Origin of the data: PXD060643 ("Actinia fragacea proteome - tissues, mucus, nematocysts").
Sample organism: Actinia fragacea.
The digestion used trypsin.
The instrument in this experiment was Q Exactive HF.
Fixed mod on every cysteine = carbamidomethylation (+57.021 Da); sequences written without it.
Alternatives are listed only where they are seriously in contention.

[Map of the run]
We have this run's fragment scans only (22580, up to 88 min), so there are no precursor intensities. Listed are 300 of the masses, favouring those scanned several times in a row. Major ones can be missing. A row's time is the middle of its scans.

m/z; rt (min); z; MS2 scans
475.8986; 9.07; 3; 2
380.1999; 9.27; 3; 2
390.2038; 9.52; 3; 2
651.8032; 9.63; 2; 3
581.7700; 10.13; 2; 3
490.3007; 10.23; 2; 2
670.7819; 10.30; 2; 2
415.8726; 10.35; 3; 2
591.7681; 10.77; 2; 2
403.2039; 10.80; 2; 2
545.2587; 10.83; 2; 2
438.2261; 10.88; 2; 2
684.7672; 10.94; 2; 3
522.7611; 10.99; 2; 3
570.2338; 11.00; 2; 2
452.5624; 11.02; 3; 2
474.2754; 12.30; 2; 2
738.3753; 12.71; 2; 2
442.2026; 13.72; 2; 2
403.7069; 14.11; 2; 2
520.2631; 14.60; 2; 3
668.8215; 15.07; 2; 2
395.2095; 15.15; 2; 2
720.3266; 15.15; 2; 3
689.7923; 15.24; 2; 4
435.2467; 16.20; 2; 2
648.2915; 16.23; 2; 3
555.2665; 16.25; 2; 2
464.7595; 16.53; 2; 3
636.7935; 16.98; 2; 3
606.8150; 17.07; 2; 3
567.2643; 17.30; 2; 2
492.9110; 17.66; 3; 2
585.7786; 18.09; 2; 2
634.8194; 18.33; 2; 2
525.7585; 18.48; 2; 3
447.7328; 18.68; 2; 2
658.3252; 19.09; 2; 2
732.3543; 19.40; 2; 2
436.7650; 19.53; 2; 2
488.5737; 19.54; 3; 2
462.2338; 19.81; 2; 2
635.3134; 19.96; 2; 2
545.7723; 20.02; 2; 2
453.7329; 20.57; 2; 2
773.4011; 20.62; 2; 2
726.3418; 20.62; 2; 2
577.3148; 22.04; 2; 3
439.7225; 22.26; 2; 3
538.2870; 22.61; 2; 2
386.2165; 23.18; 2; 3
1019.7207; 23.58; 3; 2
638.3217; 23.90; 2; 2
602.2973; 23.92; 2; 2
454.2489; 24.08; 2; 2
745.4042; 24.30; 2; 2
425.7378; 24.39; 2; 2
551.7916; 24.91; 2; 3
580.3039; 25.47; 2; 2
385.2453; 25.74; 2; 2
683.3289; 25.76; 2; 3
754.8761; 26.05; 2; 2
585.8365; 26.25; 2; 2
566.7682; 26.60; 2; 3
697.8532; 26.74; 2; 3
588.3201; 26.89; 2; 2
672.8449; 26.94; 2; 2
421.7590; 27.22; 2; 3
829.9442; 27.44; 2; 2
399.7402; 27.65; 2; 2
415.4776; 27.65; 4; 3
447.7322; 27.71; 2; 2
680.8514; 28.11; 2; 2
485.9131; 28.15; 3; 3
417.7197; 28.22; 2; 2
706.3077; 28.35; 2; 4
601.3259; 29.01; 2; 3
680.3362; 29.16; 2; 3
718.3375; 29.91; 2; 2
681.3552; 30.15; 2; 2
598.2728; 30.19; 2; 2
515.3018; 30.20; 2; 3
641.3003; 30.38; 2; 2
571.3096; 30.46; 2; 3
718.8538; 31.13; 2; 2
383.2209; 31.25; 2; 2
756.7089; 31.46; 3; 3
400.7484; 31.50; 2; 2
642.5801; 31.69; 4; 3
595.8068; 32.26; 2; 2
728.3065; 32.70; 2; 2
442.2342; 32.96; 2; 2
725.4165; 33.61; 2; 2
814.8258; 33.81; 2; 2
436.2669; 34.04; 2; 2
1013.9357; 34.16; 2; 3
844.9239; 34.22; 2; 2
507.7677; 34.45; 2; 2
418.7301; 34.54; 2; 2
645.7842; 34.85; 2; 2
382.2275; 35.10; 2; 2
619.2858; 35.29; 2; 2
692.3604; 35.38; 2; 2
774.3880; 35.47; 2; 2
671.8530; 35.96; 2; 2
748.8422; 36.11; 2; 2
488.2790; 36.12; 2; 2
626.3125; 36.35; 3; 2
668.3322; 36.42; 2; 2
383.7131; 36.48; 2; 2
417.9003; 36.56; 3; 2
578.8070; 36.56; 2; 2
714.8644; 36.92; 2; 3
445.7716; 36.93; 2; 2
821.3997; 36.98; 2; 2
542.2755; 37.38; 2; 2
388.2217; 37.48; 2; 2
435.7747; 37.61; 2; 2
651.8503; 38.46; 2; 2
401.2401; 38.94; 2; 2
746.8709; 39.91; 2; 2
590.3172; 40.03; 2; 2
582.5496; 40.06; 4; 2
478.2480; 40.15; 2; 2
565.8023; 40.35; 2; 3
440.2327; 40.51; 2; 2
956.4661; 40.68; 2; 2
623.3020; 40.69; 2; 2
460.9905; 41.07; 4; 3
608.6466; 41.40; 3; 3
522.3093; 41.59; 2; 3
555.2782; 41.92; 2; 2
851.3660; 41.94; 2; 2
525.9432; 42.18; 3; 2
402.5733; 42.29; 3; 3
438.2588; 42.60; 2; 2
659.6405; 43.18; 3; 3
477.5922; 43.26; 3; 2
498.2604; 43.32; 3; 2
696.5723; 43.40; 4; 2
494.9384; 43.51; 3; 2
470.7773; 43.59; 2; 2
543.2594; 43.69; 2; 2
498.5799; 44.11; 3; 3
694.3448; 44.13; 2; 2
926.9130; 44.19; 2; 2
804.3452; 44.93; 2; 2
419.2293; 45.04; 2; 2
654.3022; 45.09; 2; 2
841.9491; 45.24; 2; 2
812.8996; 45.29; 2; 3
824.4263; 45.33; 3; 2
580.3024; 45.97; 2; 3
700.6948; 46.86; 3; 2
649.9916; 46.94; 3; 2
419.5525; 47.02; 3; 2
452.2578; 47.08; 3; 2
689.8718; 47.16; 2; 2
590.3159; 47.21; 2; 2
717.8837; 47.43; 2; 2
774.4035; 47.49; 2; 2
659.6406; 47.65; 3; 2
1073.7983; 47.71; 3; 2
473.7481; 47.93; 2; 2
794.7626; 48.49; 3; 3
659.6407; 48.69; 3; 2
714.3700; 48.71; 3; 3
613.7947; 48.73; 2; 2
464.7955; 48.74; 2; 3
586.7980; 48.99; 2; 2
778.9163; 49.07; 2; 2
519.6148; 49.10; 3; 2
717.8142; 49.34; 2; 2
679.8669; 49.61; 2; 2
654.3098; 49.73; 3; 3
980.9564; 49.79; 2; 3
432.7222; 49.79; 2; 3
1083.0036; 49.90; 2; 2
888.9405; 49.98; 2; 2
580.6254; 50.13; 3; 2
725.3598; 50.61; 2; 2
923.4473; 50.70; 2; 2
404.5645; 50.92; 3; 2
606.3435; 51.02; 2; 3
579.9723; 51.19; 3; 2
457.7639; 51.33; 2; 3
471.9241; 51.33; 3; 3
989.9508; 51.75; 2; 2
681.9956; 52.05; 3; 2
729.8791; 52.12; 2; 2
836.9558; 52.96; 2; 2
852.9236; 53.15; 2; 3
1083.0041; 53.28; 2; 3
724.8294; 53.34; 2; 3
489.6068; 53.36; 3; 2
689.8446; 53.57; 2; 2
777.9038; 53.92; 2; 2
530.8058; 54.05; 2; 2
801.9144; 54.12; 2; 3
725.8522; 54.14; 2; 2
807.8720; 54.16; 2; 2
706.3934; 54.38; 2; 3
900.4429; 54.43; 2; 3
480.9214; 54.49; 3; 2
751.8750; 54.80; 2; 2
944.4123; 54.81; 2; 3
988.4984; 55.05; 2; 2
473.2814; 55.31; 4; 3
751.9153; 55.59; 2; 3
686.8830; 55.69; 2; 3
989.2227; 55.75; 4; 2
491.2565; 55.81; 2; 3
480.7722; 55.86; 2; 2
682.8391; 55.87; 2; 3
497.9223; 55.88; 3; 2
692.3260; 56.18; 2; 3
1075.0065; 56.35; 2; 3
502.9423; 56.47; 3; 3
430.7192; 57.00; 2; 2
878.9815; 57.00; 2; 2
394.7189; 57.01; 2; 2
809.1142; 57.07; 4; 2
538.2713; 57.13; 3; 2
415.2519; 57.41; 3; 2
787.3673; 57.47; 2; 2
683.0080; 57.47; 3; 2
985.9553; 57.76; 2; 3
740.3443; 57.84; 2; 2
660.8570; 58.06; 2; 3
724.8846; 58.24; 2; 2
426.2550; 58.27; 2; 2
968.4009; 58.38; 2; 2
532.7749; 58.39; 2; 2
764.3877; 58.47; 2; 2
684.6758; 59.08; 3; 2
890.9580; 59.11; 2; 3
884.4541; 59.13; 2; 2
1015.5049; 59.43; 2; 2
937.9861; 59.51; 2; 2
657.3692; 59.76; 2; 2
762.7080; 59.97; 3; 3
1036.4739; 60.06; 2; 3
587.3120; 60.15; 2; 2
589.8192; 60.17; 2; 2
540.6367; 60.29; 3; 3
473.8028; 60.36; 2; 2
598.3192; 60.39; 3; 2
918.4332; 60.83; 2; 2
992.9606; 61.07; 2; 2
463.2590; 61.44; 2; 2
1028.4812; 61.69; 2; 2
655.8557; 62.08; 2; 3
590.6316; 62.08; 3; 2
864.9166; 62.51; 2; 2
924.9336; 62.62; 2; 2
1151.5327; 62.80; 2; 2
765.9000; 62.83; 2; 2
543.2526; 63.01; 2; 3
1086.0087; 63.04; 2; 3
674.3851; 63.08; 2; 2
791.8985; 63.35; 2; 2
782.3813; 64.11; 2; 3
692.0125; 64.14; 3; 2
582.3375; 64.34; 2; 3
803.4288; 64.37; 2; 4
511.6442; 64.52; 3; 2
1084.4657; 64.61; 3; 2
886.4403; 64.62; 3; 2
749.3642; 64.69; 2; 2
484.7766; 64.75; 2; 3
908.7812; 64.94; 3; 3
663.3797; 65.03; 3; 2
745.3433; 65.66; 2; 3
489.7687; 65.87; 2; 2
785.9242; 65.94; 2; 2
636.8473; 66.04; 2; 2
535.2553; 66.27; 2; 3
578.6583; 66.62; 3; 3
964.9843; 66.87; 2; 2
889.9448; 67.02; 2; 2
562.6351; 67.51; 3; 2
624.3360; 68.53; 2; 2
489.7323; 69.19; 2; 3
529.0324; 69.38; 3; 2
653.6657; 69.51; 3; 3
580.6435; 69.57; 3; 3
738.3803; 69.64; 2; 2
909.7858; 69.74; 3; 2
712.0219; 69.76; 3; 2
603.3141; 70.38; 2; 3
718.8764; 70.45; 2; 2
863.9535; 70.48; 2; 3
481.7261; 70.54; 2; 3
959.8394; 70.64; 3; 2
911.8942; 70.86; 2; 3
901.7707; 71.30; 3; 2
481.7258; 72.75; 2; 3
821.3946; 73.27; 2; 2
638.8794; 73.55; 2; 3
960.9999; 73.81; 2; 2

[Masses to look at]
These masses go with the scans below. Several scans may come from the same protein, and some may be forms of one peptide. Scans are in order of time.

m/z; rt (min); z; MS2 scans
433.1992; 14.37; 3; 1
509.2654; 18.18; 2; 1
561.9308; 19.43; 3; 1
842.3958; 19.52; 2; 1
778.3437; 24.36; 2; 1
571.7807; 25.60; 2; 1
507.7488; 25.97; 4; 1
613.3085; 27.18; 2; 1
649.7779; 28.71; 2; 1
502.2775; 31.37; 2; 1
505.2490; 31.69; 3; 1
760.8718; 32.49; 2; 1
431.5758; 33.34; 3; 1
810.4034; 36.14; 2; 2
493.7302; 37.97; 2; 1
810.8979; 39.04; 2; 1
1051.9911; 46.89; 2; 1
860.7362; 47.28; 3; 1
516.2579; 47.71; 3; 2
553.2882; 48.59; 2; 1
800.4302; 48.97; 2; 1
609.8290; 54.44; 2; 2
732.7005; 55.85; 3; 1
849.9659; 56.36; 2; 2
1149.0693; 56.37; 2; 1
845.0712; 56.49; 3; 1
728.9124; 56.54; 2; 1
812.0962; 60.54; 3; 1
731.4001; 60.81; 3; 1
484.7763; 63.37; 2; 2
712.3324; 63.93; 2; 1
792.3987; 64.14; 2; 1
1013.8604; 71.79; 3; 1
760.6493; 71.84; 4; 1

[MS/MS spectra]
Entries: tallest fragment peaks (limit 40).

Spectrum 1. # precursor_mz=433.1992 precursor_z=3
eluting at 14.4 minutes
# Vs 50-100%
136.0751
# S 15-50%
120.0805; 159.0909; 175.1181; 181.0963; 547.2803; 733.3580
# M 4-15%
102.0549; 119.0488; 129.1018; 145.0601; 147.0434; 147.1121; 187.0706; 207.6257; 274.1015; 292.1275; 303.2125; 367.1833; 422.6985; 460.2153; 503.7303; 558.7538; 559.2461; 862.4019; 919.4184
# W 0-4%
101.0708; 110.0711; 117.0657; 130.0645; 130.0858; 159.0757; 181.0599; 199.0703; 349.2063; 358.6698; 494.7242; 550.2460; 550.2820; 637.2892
Identified fragments:
y1	175.1181
y2	303.2125
y4	547.2803
y5	733.3580
y5++	367.1833
y6	862.4019
y7	919.4184
y7++	460.2153
y8++	503.7303
b2	292.1275
y3-H2O++	207.6257
y5-NH3++	358.6698
y6-H2O++	422.6985
y8-H2O++	494.7242
y9-H2O++	558.7538
y9-NH3++	559.2461
int SG-CO	117.0657
int SG	145.0601
int GE-CO	159.0757
int GE	187.0706
int SGE	274.1015
immonium Q	101.0708
immonium E	102.0549
immonium Y	136.0751
immonium W	159.0909
Possible sequences:
1. YQSGEWDEKR	almost certain

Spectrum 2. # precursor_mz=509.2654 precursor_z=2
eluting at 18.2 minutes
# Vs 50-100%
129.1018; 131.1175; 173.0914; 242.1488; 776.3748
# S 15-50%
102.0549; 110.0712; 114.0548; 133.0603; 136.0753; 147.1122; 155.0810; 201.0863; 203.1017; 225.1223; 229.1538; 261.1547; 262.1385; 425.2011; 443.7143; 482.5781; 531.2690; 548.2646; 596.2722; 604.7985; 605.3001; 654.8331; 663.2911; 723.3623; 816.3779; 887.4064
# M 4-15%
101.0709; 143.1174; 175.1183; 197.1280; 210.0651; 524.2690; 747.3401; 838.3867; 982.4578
Identified fragments:
y1	147.1122
y2	261.1547
y5	548.2646
y6	663.2911
y7	776.3748
b2	242.1488
y1-H2O	129.1018
y8-NH3	887.4064
y8-H2O++	443.7143
b2-NH3	225.1223
immonium Q	101.0709
immonium E	102.0549
Possible sequences:
1. LQLDGTENK	almost certain

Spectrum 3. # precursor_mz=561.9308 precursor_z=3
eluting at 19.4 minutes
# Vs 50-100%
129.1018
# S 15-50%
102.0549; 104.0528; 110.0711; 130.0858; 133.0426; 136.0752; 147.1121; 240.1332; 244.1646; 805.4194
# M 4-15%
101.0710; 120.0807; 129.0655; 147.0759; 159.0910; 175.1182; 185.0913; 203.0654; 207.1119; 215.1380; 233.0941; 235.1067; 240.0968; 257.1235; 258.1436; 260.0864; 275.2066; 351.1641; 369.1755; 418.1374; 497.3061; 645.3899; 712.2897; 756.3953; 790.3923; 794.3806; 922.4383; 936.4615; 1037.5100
Identified fragments:
y1	147.1121
y2	275.2066
y5	645.3899
y6	805.4194
y7	936.4615
y8	1037.5100
b2	258.1436
y1-H2O	129.1018
y1-NH3	130.0858
b2-H2O	240.1332
b3-H2O	369.1755
b3-H2O++	185.0913
a1	102.0549
int CEQ	418.1374
immonium Q	101.0710
immonium M	104.0528
immonium C(cam)	133.0426
Possible sequences:
1. EKEMETMCEQLKK	almost certain

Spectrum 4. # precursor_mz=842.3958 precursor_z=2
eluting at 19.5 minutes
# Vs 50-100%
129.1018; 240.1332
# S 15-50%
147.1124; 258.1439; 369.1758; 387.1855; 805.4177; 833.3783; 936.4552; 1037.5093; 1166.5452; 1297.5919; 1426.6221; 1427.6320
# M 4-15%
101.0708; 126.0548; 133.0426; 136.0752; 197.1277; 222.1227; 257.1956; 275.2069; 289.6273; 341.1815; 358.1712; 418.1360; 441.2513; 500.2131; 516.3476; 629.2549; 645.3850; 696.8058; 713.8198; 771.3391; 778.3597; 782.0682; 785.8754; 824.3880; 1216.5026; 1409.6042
The same neutral mass as scan 3, at another charge and at about the same time. Recurring here: that scan's b2, y1, y2, y5, y6, y7 and y8.
Identified fragments:
y1	147.1124
y2	275.2069
y4	516.3476
y5	645.3850
y6	805.4177
y7	936.4552
y8	1037.5093
y9	1166.5452
y10	1297.5919
y11	1426.6221
y11++	713.8198
b2	258.1439
b3	387.1855
y1-H2O	129.1018
y2-H2O	257.1956
y11-NH3	1409.6042
b2-H2O	240.1332
b3-H2O	369.1758
b4-H2O	500.2131
b5-H2O	629.2549
precursor-H2O++	833.3783
int CEQ	418.1360
immonium Q	101.0708
immonium C(cam)	133.0426
y11 M+1	1427.6320
Possible sequences:
1. EKEMETMCEQLKK	almost certain

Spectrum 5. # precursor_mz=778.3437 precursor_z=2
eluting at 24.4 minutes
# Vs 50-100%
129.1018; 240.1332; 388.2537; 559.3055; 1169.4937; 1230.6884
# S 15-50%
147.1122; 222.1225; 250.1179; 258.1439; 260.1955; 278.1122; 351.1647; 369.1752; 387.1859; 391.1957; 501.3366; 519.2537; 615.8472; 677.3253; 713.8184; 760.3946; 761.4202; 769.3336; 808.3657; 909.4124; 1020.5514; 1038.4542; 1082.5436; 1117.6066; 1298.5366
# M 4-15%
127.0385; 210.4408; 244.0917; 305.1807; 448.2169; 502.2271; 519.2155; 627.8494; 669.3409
Compared with scan 3, the neutral mass is about 128.10 Da lighter. Shared peaks include scan 3's b2 and y1. Shifted by that mass: scan 3's y6 to 677.3253 (y5 here), y7 to 808.3657 (y6 here), y8 to 909.4124 (y7 here).
Identified fragments:
y1	147.1122
y2	260.1955
y3	388.2537
y5	677.3253
y6	808.3657
y7	909.4124
y8	1038.4542
y9	1169.4937
y10	1298.5366
y11++	713.8184
b2	258.1439
b3	387.1859
y1-H2O	129.1018
b2-H2O	240.1332
b3-H2O	369.1752
precursor-H2O++	769.3336
Possible sequences:
1. EKEMETMCEQLK	almost certain

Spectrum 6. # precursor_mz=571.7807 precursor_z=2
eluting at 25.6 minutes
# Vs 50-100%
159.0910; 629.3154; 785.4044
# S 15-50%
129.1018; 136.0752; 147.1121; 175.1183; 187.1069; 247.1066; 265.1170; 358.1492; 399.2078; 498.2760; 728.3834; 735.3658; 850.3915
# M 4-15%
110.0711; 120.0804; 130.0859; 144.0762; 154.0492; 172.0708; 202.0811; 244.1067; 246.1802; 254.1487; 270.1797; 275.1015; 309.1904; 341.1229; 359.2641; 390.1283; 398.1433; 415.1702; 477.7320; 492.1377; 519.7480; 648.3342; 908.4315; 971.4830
Identified fragments:
y1	175.1183
y3	399.2078
y4	498.2760
y5	629.3154
y6	728.3834
y7	785.4044
y8	971.4830
b2	172.0708
b3	358.1492
b4	415.1702
y8-NH3++	477.7320
b3-NH3	341.1229
b4-NH3	398.1433
a2	144.0762
int VS	187.1069
int GW	244.1067
immonium H	110.0711
immonium W	159.0910
Possible sequences:
1. NGWGVMVSHR	almost certain

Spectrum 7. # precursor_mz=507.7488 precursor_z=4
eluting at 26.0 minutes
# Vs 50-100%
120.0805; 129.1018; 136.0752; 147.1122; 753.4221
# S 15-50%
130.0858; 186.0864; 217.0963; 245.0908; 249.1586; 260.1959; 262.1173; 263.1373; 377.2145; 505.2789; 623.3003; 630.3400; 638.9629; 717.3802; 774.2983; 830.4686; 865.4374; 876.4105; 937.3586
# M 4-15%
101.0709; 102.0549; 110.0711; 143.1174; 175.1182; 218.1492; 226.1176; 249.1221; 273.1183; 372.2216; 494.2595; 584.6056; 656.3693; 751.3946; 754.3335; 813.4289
Identified fragments: none
Possible sequences: no confident match

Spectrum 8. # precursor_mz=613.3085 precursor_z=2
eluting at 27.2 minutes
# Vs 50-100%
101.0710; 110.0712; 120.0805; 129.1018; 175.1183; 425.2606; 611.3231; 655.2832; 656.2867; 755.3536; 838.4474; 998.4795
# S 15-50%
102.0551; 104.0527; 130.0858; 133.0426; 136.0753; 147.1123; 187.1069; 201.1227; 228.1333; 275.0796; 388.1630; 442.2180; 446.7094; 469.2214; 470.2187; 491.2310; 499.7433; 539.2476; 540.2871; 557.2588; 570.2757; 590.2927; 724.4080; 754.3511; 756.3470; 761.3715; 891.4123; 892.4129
Identified fragments:
y1	175.1183
y3	425.2606
y4	540.2871
y5	611.3231
y6	724.4080
y7	838.4474
y8	998.4795
y8++	499.7433
b3	228.1333
b4	388.1630
y8-NH3++	491.2310
a2	101.0710
int CN	275.0796
immonium H	110.0712
immonium C(cam)	133.0426
Possible sequences:
1. AGVCNLADHLR	almost certain

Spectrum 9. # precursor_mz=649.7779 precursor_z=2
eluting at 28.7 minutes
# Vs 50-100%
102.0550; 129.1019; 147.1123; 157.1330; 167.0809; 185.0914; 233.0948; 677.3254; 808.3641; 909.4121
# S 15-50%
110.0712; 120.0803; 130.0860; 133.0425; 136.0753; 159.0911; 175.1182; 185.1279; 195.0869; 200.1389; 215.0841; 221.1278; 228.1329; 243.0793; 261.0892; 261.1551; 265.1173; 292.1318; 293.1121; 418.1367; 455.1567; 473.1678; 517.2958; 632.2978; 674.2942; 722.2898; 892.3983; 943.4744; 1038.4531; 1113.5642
Relative to scan 5, this peptide measures about 257.13 Da lighter. Shared peaks include scan 5's y1, y5, y6, y7 and y8.
Identified fragments:
y1	147.1123
y4	517.2958
y5	677.3254
y6	808.3641
y7	909.4121
y8	1038.4531
b2	261.0892
y1-H2O	129.1019
y1-NH3	130.0860
b2-H2O	243.0793
b4-H2O	473.1678
a1	102.0550
a2	233.0948
int CEQ	418.1367
immonium C(cam)	133.0425
Possible sequences:
1. EMETMCEQLK	almost certain

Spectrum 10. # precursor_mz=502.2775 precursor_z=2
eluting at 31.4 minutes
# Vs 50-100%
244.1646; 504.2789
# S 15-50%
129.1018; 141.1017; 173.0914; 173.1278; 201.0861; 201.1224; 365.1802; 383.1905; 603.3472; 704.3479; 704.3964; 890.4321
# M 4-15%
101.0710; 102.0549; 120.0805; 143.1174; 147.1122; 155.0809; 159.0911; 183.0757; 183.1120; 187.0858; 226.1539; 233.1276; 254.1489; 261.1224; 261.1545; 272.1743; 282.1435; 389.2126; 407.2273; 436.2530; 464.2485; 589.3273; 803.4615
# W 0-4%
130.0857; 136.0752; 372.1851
Identified fragments:
y1	147.1122
y2	244.1646
y3	407.2273
y4	504.2789
y5	603.3472
y6	704.3964
y7	803.4615
b2	201.0861
y1-H2O	129.1018
y1-NH3	130.0857
y2-H2O	226.1539
b2-H2O	183.0757
b3-H2O	282.1435
b4-H2O	383.1905
a1	102.0549
a2	173.0914
int VT-CO	173.1278
int VT-H2O	183.1120
int VT	201.1224
int PY-CO	233.1276
int PY	261.1224
immonium Y	136.0752
Possible sequences:
1. EAVTVPYPK	almost certain

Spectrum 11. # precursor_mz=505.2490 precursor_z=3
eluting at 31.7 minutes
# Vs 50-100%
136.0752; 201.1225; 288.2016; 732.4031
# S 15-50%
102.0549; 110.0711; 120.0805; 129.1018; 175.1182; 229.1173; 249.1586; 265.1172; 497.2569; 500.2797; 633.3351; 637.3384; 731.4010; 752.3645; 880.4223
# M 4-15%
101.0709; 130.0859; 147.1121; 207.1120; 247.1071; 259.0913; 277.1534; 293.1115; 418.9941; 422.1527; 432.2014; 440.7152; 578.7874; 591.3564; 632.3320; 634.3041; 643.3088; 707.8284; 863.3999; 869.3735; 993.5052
Identified fragments:
y1	175.1182
y2	288.2016
y4	500.2797
y5	637.3384
y6	752.3645
y7	880.4223
y7++	440.7152
y8	993.5052
y8++	497.2569
y9++	578.7874
y10++	643.3088
y11++	707.8284
b2	229.1173
b5	634.3041
y7-NH3	863.3999
y7-NH3++	432.2014
a2	201.1225
int YL-CO	249.1586
int EE	259.0913
int EY-CO	265.1172
int YL	277.1534
int EY	293.1115
int EEY	422.1527
immonium Q	101.0709
immonium E	102.0549
immonium H	110.0711
immonium Y	136.0752
Possible sequences:
1. VEEYLQDHPDLR	almost certain

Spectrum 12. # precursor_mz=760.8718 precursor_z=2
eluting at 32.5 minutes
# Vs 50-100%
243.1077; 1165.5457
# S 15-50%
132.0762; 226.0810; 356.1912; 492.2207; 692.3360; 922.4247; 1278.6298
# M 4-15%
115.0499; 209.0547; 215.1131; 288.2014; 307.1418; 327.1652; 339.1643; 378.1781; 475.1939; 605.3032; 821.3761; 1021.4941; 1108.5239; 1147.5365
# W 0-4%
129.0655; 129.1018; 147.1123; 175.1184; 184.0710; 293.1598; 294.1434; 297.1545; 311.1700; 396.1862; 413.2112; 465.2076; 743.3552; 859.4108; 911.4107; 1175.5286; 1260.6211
Identified fragments:
y1	147.1123
y2	307.1418
y3	378.1781
y4	492.2207
y5	605.3032
y6	692.3360
y7	821.3761
y8	922.4247
y9	1021.4941
y10	1108.5239
y11	1165.5457
y12	1278.6298
b2	243.1077
b3	356.1912
b4	413.2112
y1-H2O	129.1018
y4-NH3	475.1939
y11-H2O	1147.5365
y12-H2O	1260.6211
b2-NH3	226.0810
b3-NH3	339.1643
b4-NH3	396.1862
a2	215.1131
Possible sequences:
1. NQIGSVTESINACK	almost certain

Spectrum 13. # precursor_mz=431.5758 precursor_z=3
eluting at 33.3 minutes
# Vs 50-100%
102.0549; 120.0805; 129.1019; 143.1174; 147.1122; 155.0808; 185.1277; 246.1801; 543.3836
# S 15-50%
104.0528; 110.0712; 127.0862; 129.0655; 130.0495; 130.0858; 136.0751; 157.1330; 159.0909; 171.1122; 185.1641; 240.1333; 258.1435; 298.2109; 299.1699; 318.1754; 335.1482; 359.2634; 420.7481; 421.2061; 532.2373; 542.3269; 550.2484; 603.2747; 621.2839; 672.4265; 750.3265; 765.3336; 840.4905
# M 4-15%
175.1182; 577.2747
Identified fragments:
y1	147.1122
y2	246.1801
y3	359.2634
y5	543.3836
y6	672.4265
b2	258.1435
b3	421.2061
b4	550.2484
b5	621.2839
b6	750.3265
y1-H2O	129.1019
y1-NH3	130.0858
b2-H2O	240.1333
b4-H2O	532.2373
b5-H2O	603.2747
int LAL	298.2109
immonium E	102.0549
immonium Y	136.0751
Possible sequences:
1. KEYEAELALVK	almost certain

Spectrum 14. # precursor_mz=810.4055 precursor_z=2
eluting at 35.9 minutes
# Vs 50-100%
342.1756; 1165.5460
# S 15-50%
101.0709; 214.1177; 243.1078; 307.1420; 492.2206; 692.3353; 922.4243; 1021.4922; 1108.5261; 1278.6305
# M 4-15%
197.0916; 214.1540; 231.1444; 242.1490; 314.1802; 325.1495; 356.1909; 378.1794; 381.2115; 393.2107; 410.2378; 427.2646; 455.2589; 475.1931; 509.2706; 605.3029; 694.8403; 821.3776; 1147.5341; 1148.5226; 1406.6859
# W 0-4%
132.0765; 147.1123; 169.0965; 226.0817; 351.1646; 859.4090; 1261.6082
Compared with scan 12, this peptide measures about 99.07 Da heavier. Shared peaks include that scan's y5, y6, y7, y8, y9, y10, y11 and y12. Shifted by that mass: scan 12's b2 to 342.1756 (b3 here), b3 to 455.2589 (b4 here).
Identified fragments:
y1	147.1123
y2	307.1420
y3	378.1794
y4	492.2206
y5	605.3029
y6	692.3353
y7	821.3776
y8	922.4243
y9	1021.4922
y10	1108.5261
y11	1165.5460
y12	1278.6305
y13	1406.6859
b2	214.1177
b3	342.1756
b4	455.2589
y4-NH3	475.1931
y11-H2O	1147.5341
y11-NH3	1148.5226
y12-NH3	1261.6082
y13-H2O++	694.8403
b2-NH3	197.0916
b3-NH3	325.1495
a3	314.1802
a4	427.2646
int QI-CO	214.1540
int QI	242.1490
int NQ	243.1078
int NQI	356.1909
immonium Q	101.0709
Possible sequences:
1. VNQIGSVTESINACK	almost certain

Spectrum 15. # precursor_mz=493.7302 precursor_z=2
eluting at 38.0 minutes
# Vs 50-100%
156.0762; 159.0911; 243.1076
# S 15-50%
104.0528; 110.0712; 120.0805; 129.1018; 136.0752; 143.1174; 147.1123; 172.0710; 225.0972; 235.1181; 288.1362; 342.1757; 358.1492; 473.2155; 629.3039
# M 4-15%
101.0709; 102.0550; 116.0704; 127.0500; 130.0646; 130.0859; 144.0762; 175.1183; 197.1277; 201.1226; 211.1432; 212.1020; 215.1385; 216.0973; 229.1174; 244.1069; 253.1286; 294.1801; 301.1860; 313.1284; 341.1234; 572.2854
Relative to scan 6, the neutral mass is about 156.10 Da lighter. The peaks in common include scan 6's b2 and b3. Moved by the same mass: that scan's y3 to 243.1076 (y2 here), y4 to 342.1757 (y3 here), y5 to 473.2155 (y4 here), y6 to 572.2854 (y5 here), y7 to 629.3039 (y6 here).
Identified fragments:
y1	156.0762
y2	243.1076
y3	342.1757
y4	473.2155
y5	572.2854
y6	629.3039
b2	172.0710
b3	358.1492
y2-H2O	225.0972
b3-NH3	341.1234
a2	144.0762
int GW	244.1069
int GVM	288.1362
immonium M	104.0528
immonium H	110.0712
immonium W	159.0911
Possible sequences:
1. NGWGVMVSH	almost certain

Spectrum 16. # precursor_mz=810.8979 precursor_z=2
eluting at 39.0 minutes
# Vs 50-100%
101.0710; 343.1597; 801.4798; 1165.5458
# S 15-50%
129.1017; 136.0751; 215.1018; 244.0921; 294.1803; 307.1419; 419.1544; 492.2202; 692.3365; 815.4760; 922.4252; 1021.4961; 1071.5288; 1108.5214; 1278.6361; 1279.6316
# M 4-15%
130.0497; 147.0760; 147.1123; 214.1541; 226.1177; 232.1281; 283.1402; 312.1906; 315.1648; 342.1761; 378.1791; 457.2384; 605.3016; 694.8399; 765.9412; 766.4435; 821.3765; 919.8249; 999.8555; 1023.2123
Compared with scan 14, this peptide measures about 0.98 Da heavier. Shared peaks include that scan's y5, y6, y7, y8, y9, y10, y11 and y12. Moved by the same mass: scan 14's b2 to 215.1018, b3 to 343.1597.
Identified fragments:
y1	147.1123
y2	307.1419
y3	378.1791
y4	492.2202
y5	605.3016
y6	692.3365
y7	821.3765
y8	922.4252
y9	1021.4961
y10	1108.5214
y11	1165.5458
y12	1278.6361
b2	215.1018
b3	343.1597
y1-H2O	129.1017
y13-H2O++	694.8399
a3	315.1648
int N(+0.98)Q	244.0921
immonium Q	101.0710
y12 M+1	1279.6316
Possible sequences:
1. VN(+0.98)QIGSVTESINACK	almost certain

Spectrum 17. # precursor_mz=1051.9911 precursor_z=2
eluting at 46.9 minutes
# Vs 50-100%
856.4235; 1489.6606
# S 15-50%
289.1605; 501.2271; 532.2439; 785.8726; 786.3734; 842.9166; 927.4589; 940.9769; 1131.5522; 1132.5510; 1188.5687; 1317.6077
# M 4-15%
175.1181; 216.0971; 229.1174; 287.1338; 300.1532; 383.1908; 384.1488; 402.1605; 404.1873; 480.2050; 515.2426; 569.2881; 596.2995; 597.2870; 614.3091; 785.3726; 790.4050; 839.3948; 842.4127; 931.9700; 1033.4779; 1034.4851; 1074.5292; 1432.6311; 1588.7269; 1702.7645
Identified fragments:
y1	175.1181
y2	289.1605
y3	404.1873
y4	532.2439
y7	856.4235
y8	927.4589
y9	1074.5292
y10	1131.5522
y11	1188.5687
y12	1317.6077
y13	1432.6311
y14	1489.6606
y15	1588.7269
y16	1702.7645
b2	229.1174
b3	300.1532
b5	515.2426
b6	614.3091
y7-NH3	839.3948
b4-H2O	383.1908
b6-H2O	596.2995
b6-NH3	597.2870
int TN	216.0971
int ATN	287.1338
int DATN	402.1605
y10 M+1	1132.5510
Possible sequences:
1. IDATNVGDEGGFAPNIQDNR	almost certain

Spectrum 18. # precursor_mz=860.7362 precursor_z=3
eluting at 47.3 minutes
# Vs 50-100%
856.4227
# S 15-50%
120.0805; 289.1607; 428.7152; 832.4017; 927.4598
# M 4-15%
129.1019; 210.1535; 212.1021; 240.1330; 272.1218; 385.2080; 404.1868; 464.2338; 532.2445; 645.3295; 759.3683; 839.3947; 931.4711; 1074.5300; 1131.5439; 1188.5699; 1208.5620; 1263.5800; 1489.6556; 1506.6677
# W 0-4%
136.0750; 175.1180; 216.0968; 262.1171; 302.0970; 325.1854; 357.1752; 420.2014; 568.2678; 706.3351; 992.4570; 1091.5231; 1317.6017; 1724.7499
Relative to scan 17, this peptide measures about 477.22 Da heavier. Shared peaks include scan 17's y4, y7, y8, y9, y10, y11, y12 and y14. Moved by the same mass: scan 17's b2 to 706.3351 (b6 here), b5 to 992.4570 (b9 here), b6 to 1091.5231 (b10 here).
Identified fragments:
y1	175.1180
y2	289.1607
y3	404.1868
y4	532.2445
y5	645.3295
y6	759.3683
y7	856.4227
y7++	428.7152
y8	927.4598
y8++	464.2338
y9	1074.5300
y10	1131.5439
y11	1188.5699
y12	1317.6017
y14	1489.6556
b6	706.3351
b9	992.4570
b10	1091.5231
b12	1263.5800
b15	1506.6677
b17	1724.7499
y7-NH3	839.3947
y7-NH3++	420.2014
b2-H2O	240.1330
int PN	212.1021
int TN	216.0968
int GGF	262.1171
int VGD	272.1218
int GDE	302.0970
int PNI	325.1854
int IQD	357.1752
int PNIQD	568.2678
immonium F	120.0805
immonium Y	136.0750
Possible sequences:
1. EKYGIDATNVGDEGGFAPNIQDNR	almost certain

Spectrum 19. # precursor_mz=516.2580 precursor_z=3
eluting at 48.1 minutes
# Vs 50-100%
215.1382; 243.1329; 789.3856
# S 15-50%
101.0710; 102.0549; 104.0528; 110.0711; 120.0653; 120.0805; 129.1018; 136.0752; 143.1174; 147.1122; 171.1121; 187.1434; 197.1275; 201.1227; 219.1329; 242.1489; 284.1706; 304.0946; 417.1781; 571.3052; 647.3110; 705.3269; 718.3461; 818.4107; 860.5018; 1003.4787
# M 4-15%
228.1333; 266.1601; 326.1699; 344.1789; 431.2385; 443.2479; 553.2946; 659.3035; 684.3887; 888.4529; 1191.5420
Identified fragments:
y1	147.1122
y2	284.1706
y3	431.2385
y5	647.3110
y6	718.3461
y7	789.3856
y8	888.4529
y9	1003.4787
y11	1191.5420
b2	243.1329
b6	659.3035
y1-H2O	129.1018
y2-H2O	266.1601
a2	215.1382
int IG-CO	143.1174
int IG	171.1121
int VAA	242.1489
int GMD	304.0946
int IGMD	417.1781
immonium E	102.0549
immonium M	104.0528
immonium H	110.0711
immonium F	120.0805
Possible sequences:
1. IEIGMDVAASEFHK	almost certain

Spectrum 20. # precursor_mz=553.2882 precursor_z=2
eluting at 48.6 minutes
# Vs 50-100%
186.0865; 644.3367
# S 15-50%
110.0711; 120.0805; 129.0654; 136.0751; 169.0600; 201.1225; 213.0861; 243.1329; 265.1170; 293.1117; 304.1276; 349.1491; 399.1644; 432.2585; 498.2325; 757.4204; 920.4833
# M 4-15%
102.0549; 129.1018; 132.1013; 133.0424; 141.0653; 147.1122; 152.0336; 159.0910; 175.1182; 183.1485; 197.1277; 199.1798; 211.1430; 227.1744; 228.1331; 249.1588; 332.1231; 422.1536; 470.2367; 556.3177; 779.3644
Identified fragments:
y1	147.1122
y3	432.2585
y5	644.3367
y6	757.4204
y7	920.4833
b2	186.0865
b3	349.1491
y1-H2O	129.1018
b2-NH3	169.0600
b3-NH3	332.1231
int IP-CO	183.1485
int IP	211.1430
int PD	213.0861
int PDW	399.1644
int PDWV	498.2325
immonium Y	136.0751
immonium W	159.0910
Possible sequences:
1. GQYIPDWVK	almost certain

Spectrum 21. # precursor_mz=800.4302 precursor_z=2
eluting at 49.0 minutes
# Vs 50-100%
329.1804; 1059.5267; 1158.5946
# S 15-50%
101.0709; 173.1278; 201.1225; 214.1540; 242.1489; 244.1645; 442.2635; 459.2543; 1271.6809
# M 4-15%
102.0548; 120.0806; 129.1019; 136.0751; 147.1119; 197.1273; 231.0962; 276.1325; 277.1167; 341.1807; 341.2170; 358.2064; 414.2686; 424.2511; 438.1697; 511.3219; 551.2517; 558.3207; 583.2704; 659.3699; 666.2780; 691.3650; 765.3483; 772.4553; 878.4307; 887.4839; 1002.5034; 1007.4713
Identified fragments:
y1	147.1119
y2	244.1645
y3	358.2064
y4	459.2543
y5	558.3207
y6	659.3699
y7	772.4553
y8	887.4839
y9	1002.5034
y10	1059.5267
y11	1158.5946
y12	1271.6809
b2	201.1225
b3	329.1804
b4	442.2635
y1-H2O	129.1019
y3-NH3	341.1807
y13-H2O++	691.3650
b4-H2O	424.2511
a2	173.1278
a4	414.2686
int IQ-CO	214.1540
int IQ	242.1489
int QIV	341.2170
immonium Q	101.0709
Possible sequences:
1. SIQIVGDDLTVTNPK	almost certain

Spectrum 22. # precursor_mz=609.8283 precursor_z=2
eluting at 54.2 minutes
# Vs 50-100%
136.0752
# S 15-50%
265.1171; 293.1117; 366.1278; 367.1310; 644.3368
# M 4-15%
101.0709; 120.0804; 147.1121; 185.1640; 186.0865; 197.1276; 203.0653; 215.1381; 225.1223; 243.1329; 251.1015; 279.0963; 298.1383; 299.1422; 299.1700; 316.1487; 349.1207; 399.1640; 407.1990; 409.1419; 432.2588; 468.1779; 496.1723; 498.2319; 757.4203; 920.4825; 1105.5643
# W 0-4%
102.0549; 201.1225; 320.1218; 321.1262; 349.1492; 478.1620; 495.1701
Against scan 20, this peptide measures about 113.08 Da heavier. Shared peaks include scan 20's y1, y3, y5, y6 and y7. Shifted by that mass: that scan's b2 to 299.1700 (b3 here).
Identified fragments:
y1	147.1121
y3	432.2588
y5	644.3368
y6	757.4203
y7	920.4825
y9	1105.5643
b3	299.1700
int GQY	349.1492
int PDW	399.1640
int PDWV	498.2319
immonium Q	101.0709
immonium Y	136.0752
Possible sequences:
1. IGQYIPDWVK	almost certain

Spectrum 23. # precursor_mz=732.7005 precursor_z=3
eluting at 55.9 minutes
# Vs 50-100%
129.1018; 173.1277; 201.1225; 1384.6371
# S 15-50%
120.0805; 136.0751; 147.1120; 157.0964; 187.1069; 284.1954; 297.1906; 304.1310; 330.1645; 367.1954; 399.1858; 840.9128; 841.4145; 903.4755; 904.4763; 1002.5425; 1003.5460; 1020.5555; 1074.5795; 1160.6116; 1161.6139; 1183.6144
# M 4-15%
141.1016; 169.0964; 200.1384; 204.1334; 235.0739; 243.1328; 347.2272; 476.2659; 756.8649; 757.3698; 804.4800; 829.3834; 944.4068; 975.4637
Identified fragments:
y1	147.1120
y2	204.1334
y3	367.1954
y6	829.3834
y7	944.4068
y11	1384.6371
y12++	756.8649
y14++	840.9128
b2	201.1225
b3	330.1645
y1-H2O	129.1018
y2-NH3	187.1069
b4-H2O	399.1858
a2	173.1277
int PA-CO	141.1016
int PA	169.0964
int AK	200.1384
int LE	243.1328
int PAK	297.1906
immonium F	120.0805
immonium Y	136.0751
y12++ M+1	757.3698
y14++ M+1	841.4145
Possible sequences:
1. SLESVPAKPETIDWEFYGK	almost certain

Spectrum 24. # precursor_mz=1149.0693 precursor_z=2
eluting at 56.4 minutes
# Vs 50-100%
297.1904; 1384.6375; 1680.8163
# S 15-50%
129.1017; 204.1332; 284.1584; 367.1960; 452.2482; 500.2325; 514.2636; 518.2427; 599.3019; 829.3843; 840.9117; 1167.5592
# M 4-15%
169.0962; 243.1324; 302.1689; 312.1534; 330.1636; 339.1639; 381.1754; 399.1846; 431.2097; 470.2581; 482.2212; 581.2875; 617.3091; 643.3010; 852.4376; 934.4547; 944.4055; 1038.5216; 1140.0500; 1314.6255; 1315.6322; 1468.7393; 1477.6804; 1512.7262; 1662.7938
Against scan 23, this peptide measures about 101.04 Da heavier. Recurring here: that scan's y2, y3, y6, y7, y11 and y14++. Shifted by that mass: that scan's b2 to 302.1689 (b3 here), b3 to 431.2097 (b4 here).
Identified fragments:
y2	204.1332
y3	367.1960
y4	514.2636
y5	643.3010
y6	829.3843
y7	944.4055
y11	1384.6375
y12	1512.7262
y14	1680.8163
y14++	840.9117
b3	302.1689
b4	431.2097
b5	518.2427
b6	617.3091
b14	1468.7393
y1-H2O	129.1017
y14-H2O	1662.7938
b3-H2O	284.1584
b5-H2O	500.2325
b6-H2O	599.3019
precursor-H2O++	1140.0500
int PA	169.0962
int LE	243.1324
int PAK	297.1904
int SLE-H2O	312.1534
int SLE	330.1636
Possible sequences:
1. TSLESVPAKPETIDWEFYGK	almost certain

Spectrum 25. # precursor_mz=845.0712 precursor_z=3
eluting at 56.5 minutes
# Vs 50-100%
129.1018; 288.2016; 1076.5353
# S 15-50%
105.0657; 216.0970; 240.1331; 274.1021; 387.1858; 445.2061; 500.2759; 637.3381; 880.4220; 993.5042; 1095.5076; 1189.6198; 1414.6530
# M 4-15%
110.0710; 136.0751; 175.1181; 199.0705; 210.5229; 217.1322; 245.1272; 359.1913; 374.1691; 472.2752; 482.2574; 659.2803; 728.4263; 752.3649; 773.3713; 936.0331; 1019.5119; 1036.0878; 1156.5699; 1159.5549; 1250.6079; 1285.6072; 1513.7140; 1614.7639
Against scan 11, this peptide measures about 1019.47 Da heavier. Shared peaks include scan 11's y1, y2, y4, y5, y6, y7 and y8.
Identified fragments:
y1	175.1181
y2	288.2016
y4	500.2759
y5	637.3381
y6	752.3649
y7	880.4220
y8	993.5042
y9	1156.5699
y10	1285.6072
y11	1414.6530
y12	1513.7140
y13	1614.7639
y18++	1095.5076
y19++	1159.5549
y19+++	773.3713
b2	216.0970
b2-NH3	199.0705
int PF-CO	217.1322
int PF	245.1272
int PFE	374.1691
int PFEA	445.2061
immonium H	110.0710
immonium Y	136.0751
Possible sequences:
1. SQKPFEAMTVEEYLQDHPDLR	almost certain

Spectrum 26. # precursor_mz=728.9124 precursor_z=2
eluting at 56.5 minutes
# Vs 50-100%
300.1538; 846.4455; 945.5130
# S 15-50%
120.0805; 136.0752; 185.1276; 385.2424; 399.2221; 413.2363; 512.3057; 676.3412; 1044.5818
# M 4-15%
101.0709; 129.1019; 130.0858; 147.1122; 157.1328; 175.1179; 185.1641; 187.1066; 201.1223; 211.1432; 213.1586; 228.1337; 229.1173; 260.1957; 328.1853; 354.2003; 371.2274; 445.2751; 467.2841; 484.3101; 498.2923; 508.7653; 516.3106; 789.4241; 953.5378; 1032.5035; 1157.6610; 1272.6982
Identified fragments:
y1	147.1122
y2	260.1957
y4	445.2751
y5	516.3106
y6	676.3412
y7	789.4241
y8	846.4455
y9	945.5130
y10	1044.5818
y11	1157.6610
y12	1272.6982
b2	185.1276
b3	300.1538
b4	413.2363
b5	512.3057
y1-H2O	129.1019
y1-NH3	130.0858
y3-NH3	371.2274
a2	157.1328
a4	385.2424
a5	484.3101
int LV-CO	185.1641
int DL-CO	201.1223
int LV	213.1586
int DL	229.1173
int DLV	328.1853
int ADLV	399.2221
immonium Q	101.0709
Possible sequences:
1. IADLVVGLCAGQIK	almost certain

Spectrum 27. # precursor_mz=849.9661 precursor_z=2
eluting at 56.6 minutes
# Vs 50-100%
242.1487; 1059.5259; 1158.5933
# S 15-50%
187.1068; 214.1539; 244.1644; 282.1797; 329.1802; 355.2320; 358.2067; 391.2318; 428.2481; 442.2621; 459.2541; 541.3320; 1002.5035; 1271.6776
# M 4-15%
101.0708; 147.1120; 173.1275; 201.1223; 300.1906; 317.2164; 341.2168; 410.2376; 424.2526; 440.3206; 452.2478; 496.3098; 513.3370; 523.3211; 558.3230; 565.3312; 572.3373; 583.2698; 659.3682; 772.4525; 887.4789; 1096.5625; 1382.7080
Against scan 21, the neutral mass is about 99.07 Da heavier. Shared peaks include that scan's y5, y6, y7, y8, y9, y10, y11 and y12. Shifted by that mass: that scan's b2 to 300.1906 (b3 here), b3 to 428.2481 (b4 here), b4 to 541.3320 (b5 here).
Identified fragments:
y1	147.1120
y2	244.1644
y3	358.2067
y4	459.2541
y5	558.3230
y6	659.3682
y7	772.4525
y8	887.4789
y9	1002.5035
y10	1059.5259
y11	1158.5933
y12	1271.6776
b2	187.1068
b3	300.1906
b4	428.2481
b5	541.3320
y13-NH3	1382.7080
b3-H2O	282.1797
b4-H2O	410.2376
b5-H2O	523.3211
a5	513.3370
int SI-CO	173.1275
int SI	201.1223
int IQ-CO	214.1539
int IQ	242.1487
int SIQ	329.1802
int QIV	341.2168
int IQI	355.2320
int SIQI	442.2621
immonium Q	101.0708
Possible sequences:
1. VSIQIVGDDLTVTNPK	almost certain

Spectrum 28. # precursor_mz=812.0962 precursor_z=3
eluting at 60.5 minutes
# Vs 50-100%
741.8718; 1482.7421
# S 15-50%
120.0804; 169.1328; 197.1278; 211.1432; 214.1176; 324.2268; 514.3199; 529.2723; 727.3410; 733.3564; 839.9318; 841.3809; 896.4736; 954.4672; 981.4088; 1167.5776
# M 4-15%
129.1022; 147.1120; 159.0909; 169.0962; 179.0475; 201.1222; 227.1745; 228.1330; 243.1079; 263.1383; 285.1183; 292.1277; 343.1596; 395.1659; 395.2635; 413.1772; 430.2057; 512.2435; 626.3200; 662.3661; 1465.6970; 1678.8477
Identified fragments:
y1	147.1120
y8	727.3410
y9	841.3809
y10	954.4672
y12	1167.5776
y15	1482.7421
y15++	741.8718
y17	1678.8477
y17++	839.9318
y18++	896.4736
b3	243.1079
y1-H2O	129.1022
y15-NH3	1465.6970
y15-NH3++	733.3564
b5-H2O	413.1772
b6-H2O	512.2435
b7-NH3	626.3200
int PA	169.0962
int PV-CO	169.1328
int PV	197.1278
int TV	201.1222
int LP	211.1432
int NV	214.1176
int IL	227.1745
int IN	228.1330
int ILP	324.2268
int PAFN	430.2057
int PAFNV	529.2723
immonium F	120.0804
Possible sequences:
1. AGNSTVILPVPAFNVINGGSHAGNK	highly likely

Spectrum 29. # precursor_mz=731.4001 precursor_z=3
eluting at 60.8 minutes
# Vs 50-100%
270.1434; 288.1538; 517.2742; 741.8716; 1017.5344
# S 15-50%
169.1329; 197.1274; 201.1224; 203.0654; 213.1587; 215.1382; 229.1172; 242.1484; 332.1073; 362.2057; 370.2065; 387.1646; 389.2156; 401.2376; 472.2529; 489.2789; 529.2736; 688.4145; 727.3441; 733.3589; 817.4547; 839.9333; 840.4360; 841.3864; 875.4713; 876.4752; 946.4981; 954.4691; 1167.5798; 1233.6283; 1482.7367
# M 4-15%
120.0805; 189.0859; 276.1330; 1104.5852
Compared with scan 28, the neutral mass is about 242.09 Da lighter. Shared peaks include scan 28's y8, y9, y10, y12, y15, y15++ and y17++.
Identified fragments:
y4	389.2156
y8	727.3441
y9	841.3864
y10	954.4691
y12	1167.5798
y15	1482.7367
y15++	741.8716
y17++	839.9333
b2	189.0859
b3	288.1538
b4	401.2376
y15-NH3++	733.3589
b3-H2O	270.1434
int PAFNV	529.2736
immonium F	120.0805
y17++ M+1	840.4360
Possible sequences:
1. STVILPVPAFNVINGGSHAGNK	highly likely

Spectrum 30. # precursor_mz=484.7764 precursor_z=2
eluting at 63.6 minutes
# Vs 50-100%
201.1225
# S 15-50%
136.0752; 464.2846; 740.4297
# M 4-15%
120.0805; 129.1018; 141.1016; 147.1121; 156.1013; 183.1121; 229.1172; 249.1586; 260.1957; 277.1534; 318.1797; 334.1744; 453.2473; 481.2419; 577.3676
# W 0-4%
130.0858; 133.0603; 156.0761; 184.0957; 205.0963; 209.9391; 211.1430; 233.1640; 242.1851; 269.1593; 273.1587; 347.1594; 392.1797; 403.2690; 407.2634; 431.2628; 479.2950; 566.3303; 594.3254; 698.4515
Identified fragments:
y1	147.1121
y2	260.1957
y3	407.2634
y4	464.2846
y5	577.3676
y6	740.4297
b2	229.1172
b3	392.1797
y1-H2O	129.1018
y1-NH3	130.0858
y2-H2O	242.1851
a2	201.1225
int GF	205.0963
int IY-CO	249.1586
int IY	277.1534
int LGF	318.1797
int YLG	334.1744
int LGFI	431.2628
int YLGF	481.2419
immonium F	120.0805
immonium Y	136.0752
Possible sequences:
1. DIYLGFIK	almost certain

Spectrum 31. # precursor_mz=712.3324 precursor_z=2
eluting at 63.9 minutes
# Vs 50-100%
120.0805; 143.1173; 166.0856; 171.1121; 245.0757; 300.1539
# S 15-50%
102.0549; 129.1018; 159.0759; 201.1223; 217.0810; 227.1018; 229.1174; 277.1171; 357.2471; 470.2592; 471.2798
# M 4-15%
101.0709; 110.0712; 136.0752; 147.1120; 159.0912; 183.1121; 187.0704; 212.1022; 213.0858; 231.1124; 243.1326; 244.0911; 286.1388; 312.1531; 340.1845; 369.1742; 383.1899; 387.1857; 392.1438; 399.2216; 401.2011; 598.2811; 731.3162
Identified fragments:
y1	166.0856
b2	171.1121
b3	300.1539
b4	399.2216
y2-H2O	277.1171
y3-H2O	392.1438
a2	143.1173
int TG	159.0759
int VT-H2O	183.1121
int VT	201.1223
int TD	217.0810
int EV	229.1174
int LE	243.1326
int DQ	244.0911
int DE	245.0757
int GID	286.1388
int TGID	387.1857
immonium Q	101.0709
immonium E	102.0549
immonium F	120.0805
Possible sequences:
1. GLEVTDQTGIDEF	more likely than not

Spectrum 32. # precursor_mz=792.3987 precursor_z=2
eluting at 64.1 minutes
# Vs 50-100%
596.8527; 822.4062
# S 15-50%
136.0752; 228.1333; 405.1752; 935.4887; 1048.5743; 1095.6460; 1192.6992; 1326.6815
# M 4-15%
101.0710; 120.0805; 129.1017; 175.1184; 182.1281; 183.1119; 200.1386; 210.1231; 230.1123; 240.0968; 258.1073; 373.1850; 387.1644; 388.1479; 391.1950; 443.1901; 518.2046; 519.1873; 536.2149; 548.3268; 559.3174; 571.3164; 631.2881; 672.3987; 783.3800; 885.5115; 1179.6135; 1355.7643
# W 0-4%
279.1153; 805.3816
Identified fragments:
y1	175.1184
y8	822.4062
y9	935.4887
y10	1048.5743
y11	1179.6135
y12	1326.6815
b2	258.1073
b3	405.1752
b4	536.2149
y8-NH3	805.3816
b2-H2O	240.0968
b3-H2O	387.1644
b3-NH3	388.1479
b4-H2O	518.2046
b4-NH3	519.1873
b5-H2O	631.2881
a1	101.0710
a2	230.1123
int FM	279.1153
immonium F	120.0805
Possible sequences:
1. QEFMLLPTGASSFR	highly likely

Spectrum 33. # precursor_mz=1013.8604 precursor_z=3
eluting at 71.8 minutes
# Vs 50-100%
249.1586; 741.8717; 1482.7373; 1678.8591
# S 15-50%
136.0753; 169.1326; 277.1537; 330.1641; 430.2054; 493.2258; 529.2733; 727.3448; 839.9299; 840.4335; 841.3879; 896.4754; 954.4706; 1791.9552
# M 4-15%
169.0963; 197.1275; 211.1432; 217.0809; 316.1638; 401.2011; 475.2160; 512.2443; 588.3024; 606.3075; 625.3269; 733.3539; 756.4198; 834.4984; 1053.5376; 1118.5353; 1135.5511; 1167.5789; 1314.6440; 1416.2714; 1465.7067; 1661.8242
Relative to scan 28, this peptide measures about 605.29 Da heavier. The peaks in common include scan 28's y9, y10, y12, y15, y15++, y17, y17++ and y18++.
Identified fragments:
y8	727.3448
y9	841.3879
y10	954.4706
y11	1053.5376
y12	1167.5789
y13	1314.6440
y15	1482.7373
y15++	741.8717
y17	1678.8591
y17++	839.9299
y18	1791.9552
y18++	896.4754
b2	277.1537
b4	493.2258
b5	606.3075
b11	1135.5511
y15-NH3	1465.7067
y15-NH3++	733.3539
y17-NH3	1661.8242
b4-H2O	475.2160
b5-H2O	588.3024
b11-NH3	1118.5353
a2	249.1586
int PA	169.0963
int PV-CO	169.1326
int PV	197.1275
int LP	211.1432
int SE	217.0809
int PAF	316.1638
int ISE	330.1641
int SELA	401.2011
int PAFN	430.2054
int PAFNV	529.2733
immonium Y	136.0753
y17++ M+1	840.4335
Possible sequences:
1. YISELAGNSTVILPVPAFNVINGGSHAGNK	highly likely

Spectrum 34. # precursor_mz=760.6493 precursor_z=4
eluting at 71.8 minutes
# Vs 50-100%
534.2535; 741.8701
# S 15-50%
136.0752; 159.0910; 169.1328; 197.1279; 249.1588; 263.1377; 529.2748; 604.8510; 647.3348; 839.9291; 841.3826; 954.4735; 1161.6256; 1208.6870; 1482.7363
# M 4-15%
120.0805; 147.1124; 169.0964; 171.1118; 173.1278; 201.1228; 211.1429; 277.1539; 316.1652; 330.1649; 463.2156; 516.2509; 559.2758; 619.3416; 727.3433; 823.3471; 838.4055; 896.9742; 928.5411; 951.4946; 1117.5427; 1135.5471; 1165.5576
The same neutral mass as scan 33, in a different charge state and at about the same time. Recurring here: that scan's b2, b11, y8, y9, y10, y15, y15++ and y17++.
Identified fragments:
y1	147.1124
y8	727.3433
y9	841.3826
y10	954.4735
y15	1482.7363
y15++	741.8701
y17++	839.9291
b2	277.1539
b11	1135.5471
b11-H2O	1117.5427
a2	249.1588
int PA	169.0964
int PV-CO	169.1328
int IS-CO	173.1278
int PV	197.1279
int IS	201.1228
int LP	211.1429
int PAF	316.1652
int ISE	330.1649
int PAFNV	529.2748
immonium F	120.0805
immonium Y	136.0752
Possible sequences:
1. YISELAGNSTVILPVPAFNVINGGSHAGNK	highly likely

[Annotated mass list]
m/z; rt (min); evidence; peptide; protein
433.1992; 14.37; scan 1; YQSGEWDEKR; Calcyphosin-like protein (A0A6P8ICR7)
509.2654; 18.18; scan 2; LQLDGTENK; Enolase (A0A6P8I1G4)
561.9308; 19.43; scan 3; EKEMETMCEQLKK; ATP synthase subunit d, mitochondrial (A0A6P8ILQ7)
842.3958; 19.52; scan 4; EKEMETMCEQLKK; ATP synthase subunit d, mitochondrial (A0A6P8ILQ7)
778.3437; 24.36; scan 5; EKEMETMCEQLK; ATP synthase subunit d, mitochondrial (A0A6P8ILQ7)
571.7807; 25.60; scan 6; NGWGVMVSHR; Enolase (A0A6P8I1G4)
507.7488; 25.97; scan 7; unassigned; -
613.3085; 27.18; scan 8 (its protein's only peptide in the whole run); AGVCNLADHLR; Ferritin (A0A6P8HU65) (rests on one peptide)
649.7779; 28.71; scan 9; EMETMCEQLK; ATP synthase subunit d, mitochondrial (A0A6P8ILQ7)
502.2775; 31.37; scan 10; EAVTVPYPK; ATP synthase subunit d, mitochondrial (A0A6P8ILQ7)
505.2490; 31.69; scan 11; VEEYLQDHPDLR; ATP synthase subunit d, mitochondrial (A0A6P8ILQ7)
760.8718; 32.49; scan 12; NQIGSVTESINACK; Enolase (A0A6P8I1G4)
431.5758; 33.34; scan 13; KEYEAELALVK; ATP synthase subunit d, mitochondrial (A0A6P8ILQ7)
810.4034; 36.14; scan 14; VNQIGSVTESINACK; Enolase (A0A6P8I1G4)
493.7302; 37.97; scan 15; NGWGVMVSH; Enolase (A0A6P8I1G4)
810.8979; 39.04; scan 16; VN(+0.98)QIGSVTESINACK; Enolase (A0A6P8I1G4)
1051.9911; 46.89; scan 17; IDATNVGDEGGFAPNIQDNR; Enolase (A0A6P8I1G4)
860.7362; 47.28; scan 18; EKYGIDATNVGDEGGFAPNIQDNR; Enolase (A0A6P8I1G4)
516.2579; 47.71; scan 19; IEIGMDVAASEFHK; Enolase (A0A6P8I1G4)
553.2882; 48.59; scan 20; GQYIPDWVK; ATP synthase subunit d, mitochondrial (A0A6P8ILQ7)
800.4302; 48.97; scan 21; SIQIVGDDLTVTNPK; Enolase (A0A6P8I1G4)
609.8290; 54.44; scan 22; IGQYIPDWVK; ATP synthase subunit d, mitochondrial (A0A6P8ILQ7)
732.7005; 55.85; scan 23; SLESVPAKPETIDWEFYGK; ATP synthase subunit d, mitochondrial (A0A6P8ILQ7)
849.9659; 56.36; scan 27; VSIQIVGDDLTVTNPK; Enolase (A0A6P8I1G4)
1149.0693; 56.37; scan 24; TSLESVPAKPETIDWEFYGK; ATP synthase subunit d, mitochondrial (A0A6P8ILQ7)
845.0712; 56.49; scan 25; SQKPFEAMTVEEYLQDHPDLR; ATP synthase subunit d, mitochondrial (A0A6P8ILQ7)
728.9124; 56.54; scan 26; IADLVVGLCAGQIK; Enolase (A0A6P8I1G4)
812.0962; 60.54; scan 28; AGNSTVILPVPAFNVINGGSHAGNK; Enolase (A0A6P8I1G4)
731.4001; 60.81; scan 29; STVILPVPAFNVINGGSHAGNK; Enolase (A0A6P8I1G4)
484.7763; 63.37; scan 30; DIYLGFIK; Enolase (A0A6P8I1G4)
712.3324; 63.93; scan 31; GLEVTDQTGIDEF (uncertain); Enolase (A0A6P8I1G4), if the peptide is right
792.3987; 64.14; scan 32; QEFMLLPTGASSFR; Enolase (A0A6P8I1G4)
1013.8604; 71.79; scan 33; YISELAGNSTVILPVPAFNVINGGSHAGNK; Enolase (A0A6P8I1G4)
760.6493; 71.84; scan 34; YISELAGNSTVILPVPAFNVINGGSHAGNK; Enolase (A0A6P8I1G4)

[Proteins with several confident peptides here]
- Scans 2, 6, 12, 14, 15, 16, 17, 18, 19, 21, 26, 27, 28, 29, 30, 32, 33 and 34: 16 peptides of Enolase (LOC116297526, A0A6P8I1G4, Actinia tenebrosa). These scans cover residues 141-149, 179-208, 212-225, 244-267, 286-299, 325-332, 358-373, 391-405, 410-419 and 428-441 of its 480 residues. Scan 31 may belong here too.
- Scans 3, 4, 5, 9, 10, 11, 13, 20, 22, 23, 24 and 25: 11 peptides of ATP synthase subunit d, mitochondrial (LOC116302693, A0A6P8ILQ7, Actinia tenebrosa). These scans cover residues 6-15, 40-59, 75-83, 94-106 and 113-144 of its 157 residues.